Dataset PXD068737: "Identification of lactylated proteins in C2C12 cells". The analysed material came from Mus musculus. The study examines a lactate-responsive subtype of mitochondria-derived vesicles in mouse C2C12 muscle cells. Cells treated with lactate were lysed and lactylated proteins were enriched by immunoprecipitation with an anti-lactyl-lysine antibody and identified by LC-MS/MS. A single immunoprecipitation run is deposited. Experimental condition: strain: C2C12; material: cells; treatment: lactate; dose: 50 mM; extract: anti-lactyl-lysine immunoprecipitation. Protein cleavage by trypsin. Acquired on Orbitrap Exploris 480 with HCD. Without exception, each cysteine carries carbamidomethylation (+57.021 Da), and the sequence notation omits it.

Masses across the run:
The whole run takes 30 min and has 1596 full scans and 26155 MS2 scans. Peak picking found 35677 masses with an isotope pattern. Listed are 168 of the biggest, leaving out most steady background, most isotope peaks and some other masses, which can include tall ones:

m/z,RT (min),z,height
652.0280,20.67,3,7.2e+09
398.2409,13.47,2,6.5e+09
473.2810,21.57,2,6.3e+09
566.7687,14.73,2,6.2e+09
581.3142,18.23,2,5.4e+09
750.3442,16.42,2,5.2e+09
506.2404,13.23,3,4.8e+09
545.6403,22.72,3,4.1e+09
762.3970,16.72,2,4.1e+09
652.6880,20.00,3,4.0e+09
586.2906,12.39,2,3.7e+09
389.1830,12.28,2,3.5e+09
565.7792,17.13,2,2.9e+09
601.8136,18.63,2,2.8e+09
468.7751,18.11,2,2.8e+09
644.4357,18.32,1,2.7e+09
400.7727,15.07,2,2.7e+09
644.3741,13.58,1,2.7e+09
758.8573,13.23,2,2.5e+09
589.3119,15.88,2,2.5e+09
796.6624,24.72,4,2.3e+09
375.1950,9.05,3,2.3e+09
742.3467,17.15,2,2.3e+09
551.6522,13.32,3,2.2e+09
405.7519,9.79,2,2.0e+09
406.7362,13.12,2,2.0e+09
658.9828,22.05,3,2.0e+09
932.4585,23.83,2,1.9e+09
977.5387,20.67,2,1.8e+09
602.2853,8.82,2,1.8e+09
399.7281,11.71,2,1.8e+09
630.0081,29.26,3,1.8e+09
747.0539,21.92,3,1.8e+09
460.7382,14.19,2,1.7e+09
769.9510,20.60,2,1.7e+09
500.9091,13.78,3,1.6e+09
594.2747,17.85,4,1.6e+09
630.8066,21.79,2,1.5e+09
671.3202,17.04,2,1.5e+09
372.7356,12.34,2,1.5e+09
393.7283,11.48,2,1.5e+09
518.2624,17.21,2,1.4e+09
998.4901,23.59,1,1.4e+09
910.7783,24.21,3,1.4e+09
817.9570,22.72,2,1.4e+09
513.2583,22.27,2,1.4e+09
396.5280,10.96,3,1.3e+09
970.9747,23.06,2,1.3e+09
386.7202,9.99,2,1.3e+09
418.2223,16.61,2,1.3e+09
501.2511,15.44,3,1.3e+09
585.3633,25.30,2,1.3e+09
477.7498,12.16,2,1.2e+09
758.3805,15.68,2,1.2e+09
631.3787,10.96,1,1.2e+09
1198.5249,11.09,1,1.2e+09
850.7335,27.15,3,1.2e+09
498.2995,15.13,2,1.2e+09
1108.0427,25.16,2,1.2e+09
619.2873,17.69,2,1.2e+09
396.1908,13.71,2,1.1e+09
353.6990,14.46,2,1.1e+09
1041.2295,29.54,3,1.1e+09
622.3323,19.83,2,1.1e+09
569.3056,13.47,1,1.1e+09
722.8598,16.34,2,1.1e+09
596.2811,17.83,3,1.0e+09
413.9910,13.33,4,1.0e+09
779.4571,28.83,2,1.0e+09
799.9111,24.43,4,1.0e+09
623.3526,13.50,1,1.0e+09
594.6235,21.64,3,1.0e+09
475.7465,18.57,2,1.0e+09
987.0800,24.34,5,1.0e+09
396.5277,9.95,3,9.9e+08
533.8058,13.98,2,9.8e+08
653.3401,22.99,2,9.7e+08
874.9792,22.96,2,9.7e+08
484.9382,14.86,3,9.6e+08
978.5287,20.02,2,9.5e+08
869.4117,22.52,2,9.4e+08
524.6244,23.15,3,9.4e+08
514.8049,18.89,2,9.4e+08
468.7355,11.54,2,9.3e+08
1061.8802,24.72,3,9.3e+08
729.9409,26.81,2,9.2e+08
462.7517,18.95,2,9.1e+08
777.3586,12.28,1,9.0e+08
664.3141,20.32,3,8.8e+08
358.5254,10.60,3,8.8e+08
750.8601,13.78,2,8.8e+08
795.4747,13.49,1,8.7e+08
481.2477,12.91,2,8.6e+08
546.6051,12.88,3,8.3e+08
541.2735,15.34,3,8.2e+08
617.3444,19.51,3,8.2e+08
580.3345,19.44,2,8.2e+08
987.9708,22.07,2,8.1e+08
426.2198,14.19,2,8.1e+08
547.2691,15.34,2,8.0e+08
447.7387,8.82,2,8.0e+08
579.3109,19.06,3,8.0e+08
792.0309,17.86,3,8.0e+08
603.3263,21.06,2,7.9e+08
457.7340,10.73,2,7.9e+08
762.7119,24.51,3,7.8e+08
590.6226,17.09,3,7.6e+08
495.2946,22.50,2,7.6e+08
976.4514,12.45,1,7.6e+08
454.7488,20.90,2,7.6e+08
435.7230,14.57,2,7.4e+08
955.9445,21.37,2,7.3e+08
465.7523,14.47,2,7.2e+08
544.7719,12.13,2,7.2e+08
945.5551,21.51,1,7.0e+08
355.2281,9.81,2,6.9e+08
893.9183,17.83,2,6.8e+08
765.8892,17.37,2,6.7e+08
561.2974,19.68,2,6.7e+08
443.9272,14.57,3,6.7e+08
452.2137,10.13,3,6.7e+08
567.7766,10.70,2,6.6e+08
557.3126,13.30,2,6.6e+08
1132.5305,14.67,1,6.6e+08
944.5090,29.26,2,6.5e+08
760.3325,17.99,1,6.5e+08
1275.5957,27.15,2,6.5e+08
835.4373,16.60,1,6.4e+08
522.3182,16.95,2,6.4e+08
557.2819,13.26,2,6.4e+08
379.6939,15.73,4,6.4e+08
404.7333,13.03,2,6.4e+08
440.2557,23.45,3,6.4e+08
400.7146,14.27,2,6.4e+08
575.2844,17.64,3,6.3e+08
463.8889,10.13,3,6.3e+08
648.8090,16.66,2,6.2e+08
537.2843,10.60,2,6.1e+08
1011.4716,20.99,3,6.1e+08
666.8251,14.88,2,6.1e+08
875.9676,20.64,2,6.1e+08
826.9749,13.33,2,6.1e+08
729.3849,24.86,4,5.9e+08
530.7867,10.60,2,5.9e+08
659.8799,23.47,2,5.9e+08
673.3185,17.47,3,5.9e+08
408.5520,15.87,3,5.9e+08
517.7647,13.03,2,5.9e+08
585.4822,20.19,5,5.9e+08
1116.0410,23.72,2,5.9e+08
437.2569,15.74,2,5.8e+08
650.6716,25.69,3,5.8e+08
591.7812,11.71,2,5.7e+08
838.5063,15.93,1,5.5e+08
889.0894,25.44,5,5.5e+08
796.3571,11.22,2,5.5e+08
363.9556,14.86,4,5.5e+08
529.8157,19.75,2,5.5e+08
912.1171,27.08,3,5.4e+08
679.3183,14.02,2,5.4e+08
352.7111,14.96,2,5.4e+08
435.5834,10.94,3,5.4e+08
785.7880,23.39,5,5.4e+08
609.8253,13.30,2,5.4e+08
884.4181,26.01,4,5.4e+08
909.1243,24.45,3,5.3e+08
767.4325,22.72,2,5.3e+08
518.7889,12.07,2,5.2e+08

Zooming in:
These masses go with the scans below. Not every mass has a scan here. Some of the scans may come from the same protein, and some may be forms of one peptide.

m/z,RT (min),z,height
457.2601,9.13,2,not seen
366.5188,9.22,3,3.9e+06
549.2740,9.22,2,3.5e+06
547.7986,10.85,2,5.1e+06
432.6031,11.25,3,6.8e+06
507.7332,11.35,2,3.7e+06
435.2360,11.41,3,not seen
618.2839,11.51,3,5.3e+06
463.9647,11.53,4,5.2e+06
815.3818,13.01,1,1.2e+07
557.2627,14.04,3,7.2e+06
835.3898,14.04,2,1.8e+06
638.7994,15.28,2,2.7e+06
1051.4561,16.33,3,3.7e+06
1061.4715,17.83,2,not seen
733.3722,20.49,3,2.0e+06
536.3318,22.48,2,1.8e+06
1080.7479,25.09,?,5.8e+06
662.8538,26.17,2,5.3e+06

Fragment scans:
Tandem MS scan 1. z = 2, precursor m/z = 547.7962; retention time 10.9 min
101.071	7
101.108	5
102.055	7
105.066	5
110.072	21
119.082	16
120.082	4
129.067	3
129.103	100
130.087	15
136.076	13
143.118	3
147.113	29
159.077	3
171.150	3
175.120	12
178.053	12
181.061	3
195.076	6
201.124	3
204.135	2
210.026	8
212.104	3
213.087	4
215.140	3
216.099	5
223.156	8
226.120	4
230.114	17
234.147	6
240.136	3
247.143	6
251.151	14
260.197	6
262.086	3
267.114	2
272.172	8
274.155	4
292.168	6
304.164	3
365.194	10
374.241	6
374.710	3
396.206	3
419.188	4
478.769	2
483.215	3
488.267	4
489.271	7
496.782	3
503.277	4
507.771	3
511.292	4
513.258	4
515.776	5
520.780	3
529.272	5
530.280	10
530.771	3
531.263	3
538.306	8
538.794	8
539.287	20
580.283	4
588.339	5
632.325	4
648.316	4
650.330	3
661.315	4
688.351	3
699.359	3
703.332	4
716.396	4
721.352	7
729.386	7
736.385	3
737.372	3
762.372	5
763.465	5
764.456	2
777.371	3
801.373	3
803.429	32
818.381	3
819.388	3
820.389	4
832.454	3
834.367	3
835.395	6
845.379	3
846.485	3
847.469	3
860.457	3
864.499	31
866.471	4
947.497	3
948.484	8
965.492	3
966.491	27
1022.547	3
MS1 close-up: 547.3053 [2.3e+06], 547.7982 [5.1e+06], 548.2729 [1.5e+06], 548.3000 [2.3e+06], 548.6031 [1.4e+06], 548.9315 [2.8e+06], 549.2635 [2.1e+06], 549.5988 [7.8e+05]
Hits:
  KYSQVDNLK, 0.99
Peak labels: y1 at 147.113 | y2 at 260.197 | y3 at 374.241 | y4 at 489.271 | y5 at 588.339 | y6 at 716.396 | y7 at 803.429 | y8 at 966.491 | b2 at 292.168 | b6 at 721.352 | b7 at 835.395 | b8 at 948.484 | y1-H2O at 129.103 | y1-NH3 at 130.087 | b2-H2O at 274.155 | b7-NH3 at 818.381 | a1 at 101.108 | precursor-H2O++ at 538.794 | precursor-NH3++ at 539.287 | imm(Q) at 101.071 | imm(Y) at 136.076 | b7-NH3 isotope at 819.388

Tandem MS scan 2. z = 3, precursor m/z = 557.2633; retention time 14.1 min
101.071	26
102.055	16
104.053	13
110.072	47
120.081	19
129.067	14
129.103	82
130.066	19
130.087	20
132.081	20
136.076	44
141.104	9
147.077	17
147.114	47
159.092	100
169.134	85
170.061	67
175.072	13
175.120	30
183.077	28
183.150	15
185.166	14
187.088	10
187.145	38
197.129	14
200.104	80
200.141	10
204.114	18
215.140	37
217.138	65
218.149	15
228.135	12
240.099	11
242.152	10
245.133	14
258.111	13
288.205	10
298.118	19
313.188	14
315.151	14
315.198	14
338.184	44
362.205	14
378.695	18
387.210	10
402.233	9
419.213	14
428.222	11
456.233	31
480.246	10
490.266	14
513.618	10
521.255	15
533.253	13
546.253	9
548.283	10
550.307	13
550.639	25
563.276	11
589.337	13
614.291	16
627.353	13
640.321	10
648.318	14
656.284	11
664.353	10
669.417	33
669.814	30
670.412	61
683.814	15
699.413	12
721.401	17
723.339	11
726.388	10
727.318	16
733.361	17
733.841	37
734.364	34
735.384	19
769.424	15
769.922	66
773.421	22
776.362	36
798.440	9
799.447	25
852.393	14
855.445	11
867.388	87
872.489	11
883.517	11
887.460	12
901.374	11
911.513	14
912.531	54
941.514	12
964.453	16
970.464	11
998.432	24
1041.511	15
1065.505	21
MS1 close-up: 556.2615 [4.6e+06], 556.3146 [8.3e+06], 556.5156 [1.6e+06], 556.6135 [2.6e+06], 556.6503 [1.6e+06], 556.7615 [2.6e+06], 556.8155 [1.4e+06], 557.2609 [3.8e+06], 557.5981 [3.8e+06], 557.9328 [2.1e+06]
Hits:
  WQQWADEHVQSQK, 0.99
Peak labels: y1 at 147.114 | y3 at 362.205 | y4 at 490.266 | y5 at 589.337 | y6 at 726.388 | y7 at 855.445 | y7++ at 428.222 | y8 at 970.464 | y9 at 1041.511 | y9++ at 521.255 | y10++ at 614.291 | b2 at 315.151 | y1-H2O at 129.103 | y1-NH3 at 130.087 | y7-H2O++ at 419.213 | y11-NH3++ at 669.814 | y12-H2O++ at 733.361 | y12-NH3++ at 733.841 | b2-NH3 at 298.118 | imm(Q) at 101.071 | imm(E) at 102.055 | imm(H) at 110.072 | imm(W) at 159.092

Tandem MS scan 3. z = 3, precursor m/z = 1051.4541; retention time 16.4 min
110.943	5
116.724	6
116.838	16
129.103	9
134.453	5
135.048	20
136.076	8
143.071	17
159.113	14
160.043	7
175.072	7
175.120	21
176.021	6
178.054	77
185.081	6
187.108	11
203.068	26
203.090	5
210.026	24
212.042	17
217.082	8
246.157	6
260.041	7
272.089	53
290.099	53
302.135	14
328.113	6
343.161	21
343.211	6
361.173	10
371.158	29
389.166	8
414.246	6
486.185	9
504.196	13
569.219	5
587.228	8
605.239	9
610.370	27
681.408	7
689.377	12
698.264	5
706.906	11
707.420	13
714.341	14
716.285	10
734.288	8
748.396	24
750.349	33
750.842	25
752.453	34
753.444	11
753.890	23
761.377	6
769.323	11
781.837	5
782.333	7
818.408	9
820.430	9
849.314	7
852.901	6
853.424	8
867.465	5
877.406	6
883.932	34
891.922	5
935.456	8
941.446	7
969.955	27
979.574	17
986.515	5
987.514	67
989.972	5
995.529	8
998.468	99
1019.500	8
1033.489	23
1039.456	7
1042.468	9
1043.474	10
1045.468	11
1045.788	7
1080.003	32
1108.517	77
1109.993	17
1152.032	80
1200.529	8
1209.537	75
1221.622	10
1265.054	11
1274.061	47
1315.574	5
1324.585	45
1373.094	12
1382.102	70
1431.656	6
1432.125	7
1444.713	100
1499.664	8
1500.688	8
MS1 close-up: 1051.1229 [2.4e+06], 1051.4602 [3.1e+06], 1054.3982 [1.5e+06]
Hits:
  SDSVDTEDSGYGGDMEERPEQDAAPVAPAR with an M+1 precursor, 0.99
Peak labels: y1 at 175.120 | y2 at 246.157 | y3 at 343.211 | y4 at 414.246 | y6 at 610.370 | y7 at 681.408 | y8 at 752.453 | y9 at 867.465 | y10 at 995.529 | y12 at 1221.622 | y13++ at 689.377 | y14++ at 753.890 | y15++ at 818.408 | y16++ at 883.932 | y17++ at 941.446 | y18++ at 969.955 | y19++ at 998.468 | y20++ at 1080.003 | y21++ at 1108.517 | y22++ at 1152.032 | y23++ at 1209.537 | y24++ at 1274.061 | y25++ at 1324.585 | y26++ at 1382.102 | b2 at 203.068 | b3 at 290.099 | b4 at 389.166 | b5 at 504.196 | b6 at 605.239 | b7 at 734.288 | b8 at 849.314 | y23-H2O++ at 1200.529 | y24-H2O++ at 1265.054 | y25-H2O++ at 1315.574 | y26-H2O++ at 1373.094 | b3-H2O at 272.089 | b4-H2O at 371.158 | b5-H2O at 486.185 | b6-H2O at 587.228 | b7-H2O at 716.285 | a2 at 175.072 | a4 at 361.173 | int. SV-CO at 159.113 | int. SV at 187.108 | int. DT at 217.082 | int. DSV at 302.135 | imm(Y) at 136.076

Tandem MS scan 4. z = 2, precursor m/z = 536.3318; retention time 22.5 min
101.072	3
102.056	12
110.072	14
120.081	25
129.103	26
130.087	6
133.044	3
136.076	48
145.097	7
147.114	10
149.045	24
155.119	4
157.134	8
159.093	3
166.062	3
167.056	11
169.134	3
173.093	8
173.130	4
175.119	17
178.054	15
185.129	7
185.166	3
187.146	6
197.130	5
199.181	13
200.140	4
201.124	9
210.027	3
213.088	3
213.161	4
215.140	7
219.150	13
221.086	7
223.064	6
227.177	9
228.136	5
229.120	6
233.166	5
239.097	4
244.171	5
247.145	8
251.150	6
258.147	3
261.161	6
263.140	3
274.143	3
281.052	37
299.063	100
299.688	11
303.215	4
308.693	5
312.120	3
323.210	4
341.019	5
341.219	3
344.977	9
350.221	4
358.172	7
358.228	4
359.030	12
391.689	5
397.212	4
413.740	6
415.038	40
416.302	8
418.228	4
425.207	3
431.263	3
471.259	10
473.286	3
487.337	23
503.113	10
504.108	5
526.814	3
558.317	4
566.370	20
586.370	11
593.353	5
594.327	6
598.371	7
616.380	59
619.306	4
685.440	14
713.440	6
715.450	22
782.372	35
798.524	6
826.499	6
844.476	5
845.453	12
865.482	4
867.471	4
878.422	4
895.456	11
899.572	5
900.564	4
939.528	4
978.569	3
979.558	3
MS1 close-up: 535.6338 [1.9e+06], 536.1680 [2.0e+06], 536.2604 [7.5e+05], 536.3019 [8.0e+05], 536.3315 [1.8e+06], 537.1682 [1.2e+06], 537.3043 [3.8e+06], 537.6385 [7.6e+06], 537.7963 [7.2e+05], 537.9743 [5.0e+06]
Hits:
  TATLVINLAR, 0.90
Peak labels: y1 at 175.119 | y4 at 473.286 | y5 at 586.370 | y6 at 685.440 | y7 at 798.524 | y8 at 899.572 | b2 at 173.093 | b3 at 274.143 | a2 at 145.097

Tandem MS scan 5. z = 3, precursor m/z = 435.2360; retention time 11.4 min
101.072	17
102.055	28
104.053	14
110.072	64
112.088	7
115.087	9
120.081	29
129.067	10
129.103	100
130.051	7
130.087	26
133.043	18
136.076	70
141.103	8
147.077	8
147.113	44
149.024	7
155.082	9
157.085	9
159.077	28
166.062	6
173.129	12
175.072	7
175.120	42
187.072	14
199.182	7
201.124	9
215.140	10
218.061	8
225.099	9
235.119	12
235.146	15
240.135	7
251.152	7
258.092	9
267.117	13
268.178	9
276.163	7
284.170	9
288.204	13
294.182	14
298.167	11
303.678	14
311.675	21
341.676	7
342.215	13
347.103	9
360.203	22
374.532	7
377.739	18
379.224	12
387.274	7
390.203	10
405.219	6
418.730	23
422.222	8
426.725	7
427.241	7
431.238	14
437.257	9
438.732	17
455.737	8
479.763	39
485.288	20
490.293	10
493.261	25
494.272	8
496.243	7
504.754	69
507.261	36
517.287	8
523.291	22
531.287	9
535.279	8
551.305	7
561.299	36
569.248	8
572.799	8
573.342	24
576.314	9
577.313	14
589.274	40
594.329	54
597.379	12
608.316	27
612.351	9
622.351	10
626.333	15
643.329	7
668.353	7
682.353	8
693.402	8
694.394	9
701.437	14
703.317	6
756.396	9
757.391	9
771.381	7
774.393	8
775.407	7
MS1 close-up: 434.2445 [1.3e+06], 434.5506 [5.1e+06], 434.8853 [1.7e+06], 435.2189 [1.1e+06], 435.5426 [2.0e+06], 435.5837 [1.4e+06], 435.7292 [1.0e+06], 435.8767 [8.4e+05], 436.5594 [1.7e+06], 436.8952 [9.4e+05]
Hits:
  EENVPLNTLFK, 0.80
  TVPLNTNSVSSGK, 0.10
Peak labels (best match): y1 at 147.113 | y2 at 294.182 | y5 at 622.351 | b5 at 569.248 | b6 at 682.353 | y1-H2O at 129.103 | y1-NH3 at 130.087 | y4-H2O at 490.293 | a1 at 102.055 | imm(F) at 120.081

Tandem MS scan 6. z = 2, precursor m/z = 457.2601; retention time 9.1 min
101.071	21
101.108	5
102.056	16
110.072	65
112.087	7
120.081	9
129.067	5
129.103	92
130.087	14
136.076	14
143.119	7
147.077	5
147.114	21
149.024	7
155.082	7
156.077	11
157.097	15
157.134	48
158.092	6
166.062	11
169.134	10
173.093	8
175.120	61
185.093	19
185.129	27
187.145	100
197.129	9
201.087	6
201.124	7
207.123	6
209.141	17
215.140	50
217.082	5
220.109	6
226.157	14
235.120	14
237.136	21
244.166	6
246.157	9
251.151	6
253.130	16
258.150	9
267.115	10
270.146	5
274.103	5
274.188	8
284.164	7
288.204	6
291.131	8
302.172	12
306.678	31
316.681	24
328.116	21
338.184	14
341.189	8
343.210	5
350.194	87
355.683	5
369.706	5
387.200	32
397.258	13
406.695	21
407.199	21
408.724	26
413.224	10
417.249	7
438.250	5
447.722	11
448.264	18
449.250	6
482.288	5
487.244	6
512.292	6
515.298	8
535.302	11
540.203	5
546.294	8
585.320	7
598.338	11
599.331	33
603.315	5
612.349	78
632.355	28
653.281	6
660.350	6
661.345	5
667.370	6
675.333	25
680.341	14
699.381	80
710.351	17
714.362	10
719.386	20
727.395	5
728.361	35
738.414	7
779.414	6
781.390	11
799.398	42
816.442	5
Hits:
  TLSPKPDR, 0.95
Peak labels: y1 at 175.120 | y3 at 387.200 | y4 at 515.298 | y4++ at 258.150 | y5 at 612.349 | y5++ at 306.678 | y6 at 699.381 | y6++ at 350.194 | b2 at 215.140 | b3 at 302.172 | y1-NH3 at 158.092 | y6-H2O++ at 341.189 | b2-H2O at 197.129 | b3-H2O at 284.164 | a2 at 187.145 | imm(K) at 101.108 | imm(R-NH3) at 112.087

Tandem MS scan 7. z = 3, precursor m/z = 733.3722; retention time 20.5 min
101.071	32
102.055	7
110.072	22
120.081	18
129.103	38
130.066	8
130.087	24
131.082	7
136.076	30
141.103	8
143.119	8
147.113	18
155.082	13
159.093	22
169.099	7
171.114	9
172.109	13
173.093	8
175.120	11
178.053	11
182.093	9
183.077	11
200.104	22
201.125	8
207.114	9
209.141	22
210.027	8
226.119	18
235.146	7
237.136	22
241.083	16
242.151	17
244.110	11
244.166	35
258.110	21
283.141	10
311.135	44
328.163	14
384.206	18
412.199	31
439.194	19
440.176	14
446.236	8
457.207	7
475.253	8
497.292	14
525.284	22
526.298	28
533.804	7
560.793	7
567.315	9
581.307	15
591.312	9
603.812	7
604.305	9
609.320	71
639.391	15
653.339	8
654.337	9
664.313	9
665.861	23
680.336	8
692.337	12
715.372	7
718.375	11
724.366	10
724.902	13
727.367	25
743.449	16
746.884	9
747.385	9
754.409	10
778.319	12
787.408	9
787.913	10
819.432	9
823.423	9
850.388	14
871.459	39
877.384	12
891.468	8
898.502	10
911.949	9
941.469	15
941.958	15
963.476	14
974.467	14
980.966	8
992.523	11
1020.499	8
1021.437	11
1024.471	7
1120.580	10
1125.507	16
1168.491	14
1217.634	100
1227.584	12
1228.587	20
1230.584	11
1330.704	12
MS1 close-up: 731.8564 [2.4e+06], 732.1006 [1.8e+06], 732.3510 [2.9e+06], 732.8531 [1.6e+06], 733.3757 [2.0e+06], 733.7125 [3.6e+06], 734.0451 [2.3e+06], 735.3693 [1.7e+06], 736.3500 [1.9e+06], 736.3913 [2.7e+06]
Hits:
  QAQEPAGWLPGATHDLPNAPK, 0.99
Peak labels: y1 at 147.113 | y2 at 244.166 | y5 at 526.298 | y6 at 639.391 | y7 at 754.409 | y8 at 891.468 | y8++ at 446.236 | y9 at 992.523 | y11 at 1120.580 | y11++ at 560.793 | y12 at 1217.634 | y12++ at 609.320 | y13 at 1330.704 | y13++ at 665.861 | y15++ at 787.408 | y17++ at 871.459 | b2 at 200.104 | b3 at 328.163 | b4 at 457.207 | y1-H2O at 129.103 | y1-NH3 at 130.087 | b2-H2O at 182.093 | b2-NH3 at 183.077 | b3-NH3 at 311.135 | b4-H2O at 439.194 | b4-NH3 at 440.176 | b7-H2O at 664.313 | b8-H2O at 850.388 | b9-H2O at 963.476 | a1 at 101.071 | a2 at 172.109 | precursor-H2O+++ at 727.367 | int. PA-CO at 141.103 | int. PG at 155.082 | int. PA at 169.099 | int. AT at 173.093 | int. PAG at 226.119 | int. GW at 244.110 | int. QE at 258.110 | int. PNA at 283.141 | int. PAGW at 412.199 | int. PAGWL at 525.284 | imm(E) at 102.055 | imm(H) at 110.072 | imm(W) at 159.093 | y15++ isotope at 787.913

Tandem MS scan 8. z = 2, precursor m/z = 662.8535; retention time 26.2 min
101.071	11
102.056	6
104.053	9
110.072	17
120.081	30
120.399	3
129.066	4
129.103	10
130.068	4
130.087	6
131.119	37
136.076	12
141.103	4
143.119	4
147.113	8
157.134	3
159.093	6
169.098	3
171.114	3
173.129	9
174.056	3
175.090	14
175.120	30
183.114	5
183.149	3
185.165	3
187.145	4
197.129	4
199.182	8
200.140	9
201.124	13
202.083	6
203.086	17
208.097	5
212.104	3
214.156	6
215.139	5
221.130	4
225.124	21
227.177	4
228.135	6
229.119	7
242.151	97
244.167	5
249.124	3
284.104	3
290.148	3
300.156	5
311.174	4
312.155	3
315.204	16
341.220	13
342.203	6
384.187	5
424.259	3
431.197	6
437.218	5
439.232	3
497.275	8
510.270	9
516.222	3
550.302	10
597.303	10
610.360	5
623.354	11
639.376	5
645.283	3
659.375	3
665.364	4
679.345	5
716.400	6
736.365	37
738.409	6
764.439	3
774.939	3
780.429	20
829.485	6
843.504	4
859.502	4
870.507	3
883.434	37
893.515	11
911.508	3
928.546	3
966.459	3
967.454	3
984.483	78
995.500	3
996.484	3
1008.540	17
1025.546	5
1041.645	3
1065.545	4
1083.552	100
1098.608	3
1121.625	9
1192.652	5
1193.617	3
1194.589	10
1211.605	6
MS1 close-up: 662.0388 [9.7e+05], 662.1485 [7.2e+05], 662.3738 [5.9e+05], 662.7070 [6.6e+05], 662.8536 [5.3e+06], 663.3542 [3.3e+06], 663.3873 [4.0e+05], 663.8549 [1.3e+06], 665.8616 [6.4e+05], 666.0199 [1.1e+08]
Hits:
  IQVTFGELFDR, 0.99
Peak labels: y1 at 175.120 | y2 at 290.148 | y3 at 437.218 | y4 at 550.302 | y5 at 679.345 | y6 at 736.365 | y7 at 883.434 | y8 at 984.483 | y9 at 1083.552 | y10 at 1211.605 | b2 at 242.151 | b3 at 341.220 | y8-NH3 at 967.454 | y9-H2O at 1065.545 | y10-NH3 at 1194.589 | y10-H2O++ at 597.303 | b2-NH3 at 225.124 | b4-H2O at 424.259 | a2 at 214.156 | int. VT-CO at 173.129 | int. VT-H2O at 183.114 | int. QV-CO at 200.140 | int. VT at 201.124 | int. TF-CO at 221.130 | int. QV at 228.135 | int. TF at 249.124 | int. GEL at 300.156 | imm(Q) at 101.071 | imm(E) at 102.056 | imm(F) at 120.081

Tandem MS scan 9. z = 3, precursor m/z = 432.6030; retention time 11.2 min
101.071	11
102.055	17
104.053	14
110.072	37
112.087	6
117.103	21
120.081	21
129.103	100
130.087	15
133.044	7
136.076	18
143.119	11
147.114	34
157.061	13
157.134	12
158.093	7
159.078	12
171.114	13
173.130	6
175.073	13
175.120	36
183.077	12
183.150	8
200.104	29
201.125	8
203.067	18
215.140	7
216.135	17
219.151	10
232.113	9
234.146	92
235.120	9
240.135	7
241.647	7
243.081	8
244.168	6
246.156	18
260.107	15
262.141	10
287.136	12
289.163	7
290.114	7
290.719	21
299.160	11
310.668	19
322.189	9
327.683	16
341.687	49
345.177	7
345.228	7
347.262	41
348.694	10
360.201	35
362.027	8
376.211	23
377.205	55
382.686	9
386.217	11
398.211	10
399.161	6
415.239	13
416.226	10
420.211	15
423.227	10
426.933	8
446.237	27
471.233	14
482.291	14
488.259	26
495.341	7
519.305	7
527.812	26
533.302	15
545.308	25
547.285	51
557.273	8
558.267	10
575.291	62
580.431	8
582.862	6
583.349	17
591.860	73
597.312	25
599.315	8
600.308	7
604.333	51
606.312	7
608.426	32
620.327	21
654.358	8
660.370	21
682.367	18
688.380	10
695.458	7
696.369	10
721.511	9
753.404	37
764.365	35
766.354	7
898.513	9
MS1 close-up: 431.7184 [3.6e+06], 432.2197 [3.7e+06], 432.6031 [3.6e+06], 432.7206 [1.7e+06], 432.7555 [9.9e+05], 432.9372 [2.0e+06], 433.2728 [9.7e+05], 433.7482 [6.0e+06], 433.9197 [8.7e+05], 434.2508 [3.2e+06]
Hits:
  IKRPLLSQANR, 0.99
Peak labels: y1 at 175.120 | y2 at 289.163 | y3 at 360.201 | y4 at 488.259 | y5 at 575.291 | y6 at 688.380 | y8 at 898.513 | y9++ at 527.812 | y10++ at 591.860 | b4 at 495.341 | b5 at 608.426 | b6 at 721.511 | y1-NH3 at 158.093 | y4-NH3 at 471.233 | y5-NH3 at 558.267 | y10-NH3++ at 583.349 | a5 at 580.431 | int. SQA at 287.136 | imm(Q) at 101.071 | imm(R-NH3) at 112.087

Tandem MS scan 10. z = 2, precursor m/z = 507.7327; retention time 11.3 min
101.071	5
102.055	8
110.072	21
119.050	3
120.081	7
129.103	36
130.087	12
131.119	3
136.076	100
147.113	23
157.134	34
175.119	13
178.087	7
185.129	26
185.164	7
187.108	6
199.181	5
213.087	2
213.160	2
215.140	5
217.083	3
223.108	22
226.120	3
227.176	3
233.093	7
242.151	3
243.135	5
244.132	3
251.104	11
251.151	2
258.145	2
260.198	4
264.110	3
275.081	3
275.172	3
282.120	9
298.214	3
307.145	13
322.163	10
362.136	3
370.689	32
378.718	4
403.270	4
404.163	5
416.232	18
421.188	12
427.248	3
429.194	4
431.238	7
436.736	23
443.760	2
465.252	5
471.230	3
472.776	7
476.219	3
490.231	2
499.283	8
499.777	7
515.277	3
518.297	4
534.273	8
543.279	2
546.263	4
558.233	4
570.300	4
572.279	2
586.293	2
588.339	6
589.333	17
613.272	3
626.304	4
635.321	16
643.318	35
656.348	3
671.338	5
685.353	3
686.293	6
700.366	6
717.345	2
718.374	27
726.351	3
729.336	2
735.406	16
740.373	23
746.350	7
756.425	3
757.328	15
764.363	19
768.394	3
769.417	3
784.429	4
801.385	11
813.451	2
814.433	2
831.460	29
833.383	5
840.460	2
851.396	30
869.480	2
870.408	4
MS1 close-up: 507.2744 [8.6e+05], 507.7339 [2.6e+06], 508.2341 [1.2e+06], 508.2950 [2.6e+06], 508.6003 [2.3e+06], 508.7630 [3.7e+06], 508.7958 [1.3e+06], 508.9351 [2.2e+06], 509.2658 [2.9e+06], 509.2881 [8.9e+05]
Hits:
  YSETLNCK, 0.99
Peak labels: y1 at 147.113 | y2 at 307.145 | y3 at 421.188 | y4 at 534.273 | y5 at 635.321 | y6 at 764.363 | y7 at 851.396 | b2 at 251.104 | y1-H2O at 129.103 | y1-NH3 at 130.087 | y3-NH3 at 404.163 | y6-H2O at 746.350 | y7-H2O at 833.383 | b2-H2O at 233.093 | b3-H2O at 362.136 | a2 at 223.108 | imm(E) at 102.055 | imm(Y) at 136.076
Likely co-fragmented peptide: ALLEADKQK (2+), giving b2 at 185.129 | y2 at 275.172 | b3 at 298.214 | y3 at 403.270 | y4 at 518.297 | y5 at 589.333 | y6 at 718.374 | y7 at 831.460 | b8 at 869.480

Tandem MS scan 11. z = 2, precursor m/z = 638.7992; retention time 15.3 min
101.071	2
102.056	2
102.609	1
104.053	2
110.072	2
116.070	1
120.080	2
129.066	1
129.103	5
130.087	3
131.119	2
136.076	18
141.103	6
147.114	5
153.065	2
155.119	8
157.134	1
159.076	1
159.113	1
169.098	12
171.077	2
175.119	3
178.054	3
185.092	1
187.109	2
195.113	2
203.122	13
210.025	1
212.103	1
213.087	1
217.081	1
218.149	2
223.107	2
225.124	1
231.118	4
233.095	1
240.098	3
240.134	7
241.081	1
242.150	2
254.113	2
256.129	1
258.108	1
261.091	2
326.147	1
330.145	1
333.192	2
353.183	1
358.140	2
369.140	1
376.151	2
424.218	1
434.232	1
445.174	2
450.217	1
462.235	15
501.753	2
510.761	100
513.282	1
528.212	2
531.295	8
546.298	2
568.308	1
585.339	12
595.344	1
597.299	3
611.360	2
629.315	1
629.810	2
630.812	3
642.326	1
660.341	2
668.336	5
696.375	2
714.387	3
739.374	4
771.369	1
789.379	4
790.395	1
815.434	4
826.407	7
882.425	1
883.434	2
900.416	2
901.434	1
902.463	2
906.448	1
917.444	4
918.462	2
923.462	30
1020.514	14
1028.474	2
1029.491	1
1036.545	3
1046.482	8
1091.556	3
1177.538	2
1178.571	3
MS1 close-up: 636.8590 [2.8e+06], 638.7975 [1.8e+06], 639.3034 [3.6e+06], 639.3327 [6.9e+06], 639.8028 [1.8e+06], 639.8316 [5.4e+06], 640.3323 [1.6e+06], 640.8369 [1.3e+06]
Hits:
  VMEQEEPTWK, 0.99
Peak labels: y1 at 147.114 | y2 at 333.192 | y3 at 434.232 | y4 at 531.295 | y5 at 660.341 | y6 at 789.379 | y7 at 917.444 | y8 at 1046.482 | y9 at 1177.538 | b2 at 231.118 | y1-H2O at 129.103 | y1-NH3 at 130.087 | y4-H2O at 513.282 | y5-H2O at 642.326 | y6-H2O at 771.369 | y7-NH3 at 900.416 | y7-H2O++ at 450.217 | y8-H2O at 1028.474 | a2 at 203.122 | imm(Q) at 101.071 | imm(E) at 102.056 | imm(M) at 104.053
Likely co-fragmented peptide: VSAPPSAASTFSR (2+), giving y1 at 175.119 | b2 at 187.109 | y5 at 597.299 | y6 at 668.336 | y7 at 739.374 | y8 at 826.407 | y9 at 923.462 | y10 at 1020.514 | y11 at 1091.556

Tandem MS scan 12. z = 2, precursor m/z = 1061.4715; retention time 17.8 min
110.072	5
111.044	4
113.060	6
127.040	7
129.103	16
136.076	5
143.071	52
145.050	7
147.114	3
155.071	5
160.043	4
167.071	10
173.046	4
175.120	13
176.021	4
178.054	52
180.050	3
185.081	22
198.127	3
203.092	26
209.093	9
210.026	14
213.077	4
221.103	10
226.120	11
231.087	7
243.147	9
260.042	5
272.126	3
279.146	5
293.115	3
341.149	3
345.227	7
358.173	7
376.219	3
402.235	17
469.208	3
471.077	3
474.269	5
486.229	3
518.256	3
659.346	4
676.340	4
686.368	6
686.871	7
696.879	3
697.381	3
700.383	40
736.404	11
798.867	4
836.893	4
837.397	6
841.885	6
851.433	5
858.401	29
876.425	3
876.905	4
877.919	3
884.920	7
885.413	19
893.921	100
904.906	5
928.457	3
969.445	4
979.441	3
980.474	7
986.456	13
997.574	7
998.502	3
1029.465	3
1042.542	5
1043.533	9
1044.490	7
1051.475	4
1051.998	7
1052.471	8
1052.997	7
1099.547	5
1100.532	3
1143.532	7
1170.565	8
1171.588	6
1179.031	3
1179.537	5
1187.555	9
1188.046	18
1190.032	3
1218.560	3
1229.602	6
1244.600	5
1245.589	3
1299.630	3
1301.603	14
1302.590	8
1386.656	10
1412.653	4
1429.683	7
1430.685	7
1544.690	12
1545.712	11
Hits:
  YEN(+0.98)DGGVSEAIQPENDIDR, 0.50
  YENDGGVSEAIQPENDIDR with an M+1 precursor, 0.40
Peak labels (best match): y1 at 175.120 | y4 at 518.256 | y7 at 858.401 | y8 at 986.456 | y9 at 1099.547 | y10 at 1170.565 | y11 at 1299.630 | y12 at 1386.656 | b2 at 293.115 | precursor-H2O++ at 1052.471 | imm(Y) at 136.076

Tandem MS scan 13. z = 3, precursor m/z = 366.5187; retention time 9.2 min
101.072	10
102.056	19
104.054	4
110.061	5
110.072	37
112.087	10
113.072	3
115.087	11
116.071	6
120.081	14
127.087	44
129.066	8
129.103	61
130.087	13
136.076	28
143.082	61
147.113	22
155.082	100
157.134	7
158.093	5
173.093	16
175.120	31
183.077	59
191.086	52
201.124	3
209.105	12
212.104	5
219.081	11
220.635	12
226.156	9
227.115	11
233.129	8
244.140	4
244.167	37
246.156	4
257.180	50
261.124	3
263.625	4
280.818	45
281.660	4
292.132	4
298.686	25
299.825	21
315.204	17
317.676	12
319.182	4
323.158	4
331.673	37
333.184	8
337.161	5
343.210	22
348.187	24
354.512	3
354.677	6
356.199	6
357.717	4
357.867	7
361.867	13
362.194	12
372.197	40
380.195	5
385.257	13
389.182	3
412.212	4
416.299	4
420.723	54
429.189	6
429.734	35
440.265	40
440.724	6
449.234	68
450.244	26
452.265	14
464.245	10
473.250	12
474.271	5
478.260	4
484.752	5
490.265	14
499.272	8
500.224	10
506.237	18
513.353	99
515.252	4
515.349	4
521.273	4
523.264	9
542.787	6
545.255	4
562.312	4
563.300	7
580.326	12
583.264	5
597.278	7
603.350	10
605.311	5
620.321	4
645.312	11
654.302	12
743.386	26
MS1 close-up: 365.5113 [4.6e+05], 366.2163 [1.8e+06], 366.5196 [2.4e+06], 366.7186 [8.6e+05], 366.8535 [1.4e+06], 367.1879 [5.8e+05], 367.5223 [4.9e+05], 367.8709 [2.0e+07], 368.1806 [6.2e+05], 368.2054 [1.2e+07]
Hits:
  EAGPYQHAPK, 0.99
Peak labels: y1 at 147.113 | y2 at 244.167 | y3 at 315.204 | y4 at 452.265 | y5 at 580.326 | y6 at 743.386 | y6++ at 372.197 | y7++ at 420.723 | y7+++ at 280.818 | y8++ at 449.234 | y8+++ at 299.825 | y9++ at 484.752 | y1-H2O at 129.103 | y1-NH3 at 130.087 | y2-H2O at 226.156 | y5-NH3 at 563.300 | y7-NH3++ at 412.212 | y8-NH3++ at 440.724 | b2-H2O at 183.077 | a1 at 102.056 | a2 at 173.093 | int. QHA at 337.161 | int. PYQ at 389.182 | int. YQH at 429.189 | int. YQHA at 500.224 | int. PYQHA at 597.278 | imm(Q) at 101.072 | imm(H) at 110.072 | imm(Y) at 136.076

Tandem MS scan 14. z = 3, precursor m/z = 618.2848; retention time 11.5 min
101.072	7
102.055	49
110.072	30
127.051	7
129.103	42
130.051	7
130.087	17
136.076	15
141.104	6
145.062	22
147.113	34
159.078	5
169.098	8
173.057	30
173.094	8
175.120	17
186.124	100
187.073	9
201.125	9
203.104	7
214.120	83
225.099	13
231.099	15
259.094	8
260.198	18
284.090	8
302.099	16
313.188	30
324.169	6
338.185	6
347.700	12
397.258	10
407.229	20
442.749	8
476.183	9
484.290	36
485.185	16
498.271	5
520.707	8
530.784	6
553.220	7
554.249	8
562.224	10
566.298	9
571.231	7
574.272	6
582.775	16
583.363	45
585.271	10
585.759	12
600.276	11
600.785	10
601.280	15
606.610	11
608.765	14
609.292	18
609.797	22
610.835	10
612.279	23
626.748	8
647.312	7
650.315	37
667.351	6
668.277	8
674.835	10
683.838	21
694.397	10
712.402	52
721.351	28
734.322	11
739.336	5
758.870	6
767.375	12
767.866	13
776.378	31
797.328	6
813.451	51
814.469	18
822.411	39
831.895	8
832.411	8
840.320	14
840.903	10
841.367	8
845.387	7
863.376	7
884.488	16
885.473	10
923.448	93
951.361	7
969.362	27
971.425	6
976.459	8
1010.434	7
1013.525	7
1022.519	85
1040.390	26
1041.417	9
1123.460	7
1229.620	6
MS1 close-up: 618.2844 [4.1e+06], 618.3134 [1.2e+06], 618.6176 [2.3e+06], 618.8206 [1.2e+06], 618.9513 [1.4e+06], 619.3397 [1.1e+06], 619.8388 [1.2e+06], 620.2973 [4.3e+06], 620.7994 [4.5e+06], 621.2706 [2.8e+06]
Hits:
  DGEGQHSEEATEVSHIK, 0.99
Peak labels: y1 at 147.113 | y2 at 260.198 | y3 at 397.258 | y4 at 484.290 | y5 at 583.363 | y6 at 712.402 | y7 at 813.451 | y7++ at 407.229 | y8 at 884.488 | y8++ at 442.749 | y9 at 1013.525 | y11 at 1229.620 | y12++ at 683.838 | y14++ at 776.378 | y15++ at 840.903 | b2 at 173.057 | b3 at 302.099 | b8 at 840.320 | b9 at 969.362 | b9++ at 485.185 | b10 at 1040.390 | b10++ at 520.707 | b11++ at 571.231 | b15++ at 797.328 | y1-H2O at 129.103 | y1-NH3 at 130.087 | y6-H2O at 694.397 | y6-H2O++ at 347.700 | y12-H2O++ at 674.835 | y14-H2O++ at 767.375 | y14-NH3++ at 767.866 | y15-H2O++ at 831.895 | b3-H2O at 284.090 | b9-H2O++ at 476.183 | b11-H2O++ at 562.224 | b12-H2O++ at 626.748 | a2 at 145.062 | precursor-H2O+++ at 612.279 | int. GE-CO at 159.078 | int. AT at 173.094 | int. GE at 187.073 | int. TE-CO at 203.104 | int. HS at 225.099 | int. TE at 231.099 | int. EE at 259.094 | int. VSH at 324.169 | int. SHI at 338.185 | imm(Q) at 101.072 | imm(E) at 102.055 | imm(H) at 110.072

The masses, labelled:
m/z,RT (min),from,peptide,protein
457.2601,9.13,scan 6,TLSPKPDR,Abra
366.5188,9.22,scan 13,EAGPYQHAPK,Abra
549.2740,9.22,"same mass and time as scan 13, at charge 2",EAGPYQHAPK,Abra
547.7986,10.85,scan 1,KYSQVDNLK,Abra
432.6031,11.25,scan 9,IKRPLLSQANR,Abra
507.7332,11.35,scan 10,YSETLNCK,Abra
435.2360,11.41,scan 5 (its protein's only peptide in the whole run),EENVPLNTLFK (uncertain),"Pcdh15 (or a close relative), if the peptide is right (rests on one peptide)"
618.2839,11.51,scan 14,DGEGQHSEEATEVSHIK,Abra
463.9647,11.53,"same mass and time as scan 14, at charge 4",DGEGQHSEEATEVSHIK,Abra
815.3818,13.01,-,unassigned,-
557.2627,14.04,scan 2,WQQWADEHVQSQK,Abra
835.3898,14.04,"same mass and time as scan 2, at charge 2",WQQWADEHVQSQK,Abra
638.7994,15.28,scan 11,VMEQEEPTWK,Abra
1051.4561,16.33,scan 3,SDSVDTEDSGYGGDMEERPEQDAAPVAPAR with an M+1 precursor,Abra
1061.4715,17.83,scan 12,YEN(+0.98)DGGVSEAIQPENDIDR (uncertain),Abra
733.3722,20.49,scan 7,QAQEPAGWLPGATHDLPNAPK,Abra
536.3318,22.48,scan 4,TATLVINLAR,Abra
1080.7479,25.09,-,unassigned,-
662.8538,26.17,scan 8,IQVTFGELFDR,Abra

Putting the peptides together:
- Scans 1, 2, 3, 4, 6, 7, 8, 9, 10, 11, 12, 13 and 14: 13 peptides of Actin-binding Rho-activating protein (Abra, Q8BUZ1). These scans cover residues 22-31, 44-99, 125-143, 170-228, 232-240, 243-255 and 323-333 of its 375 residues.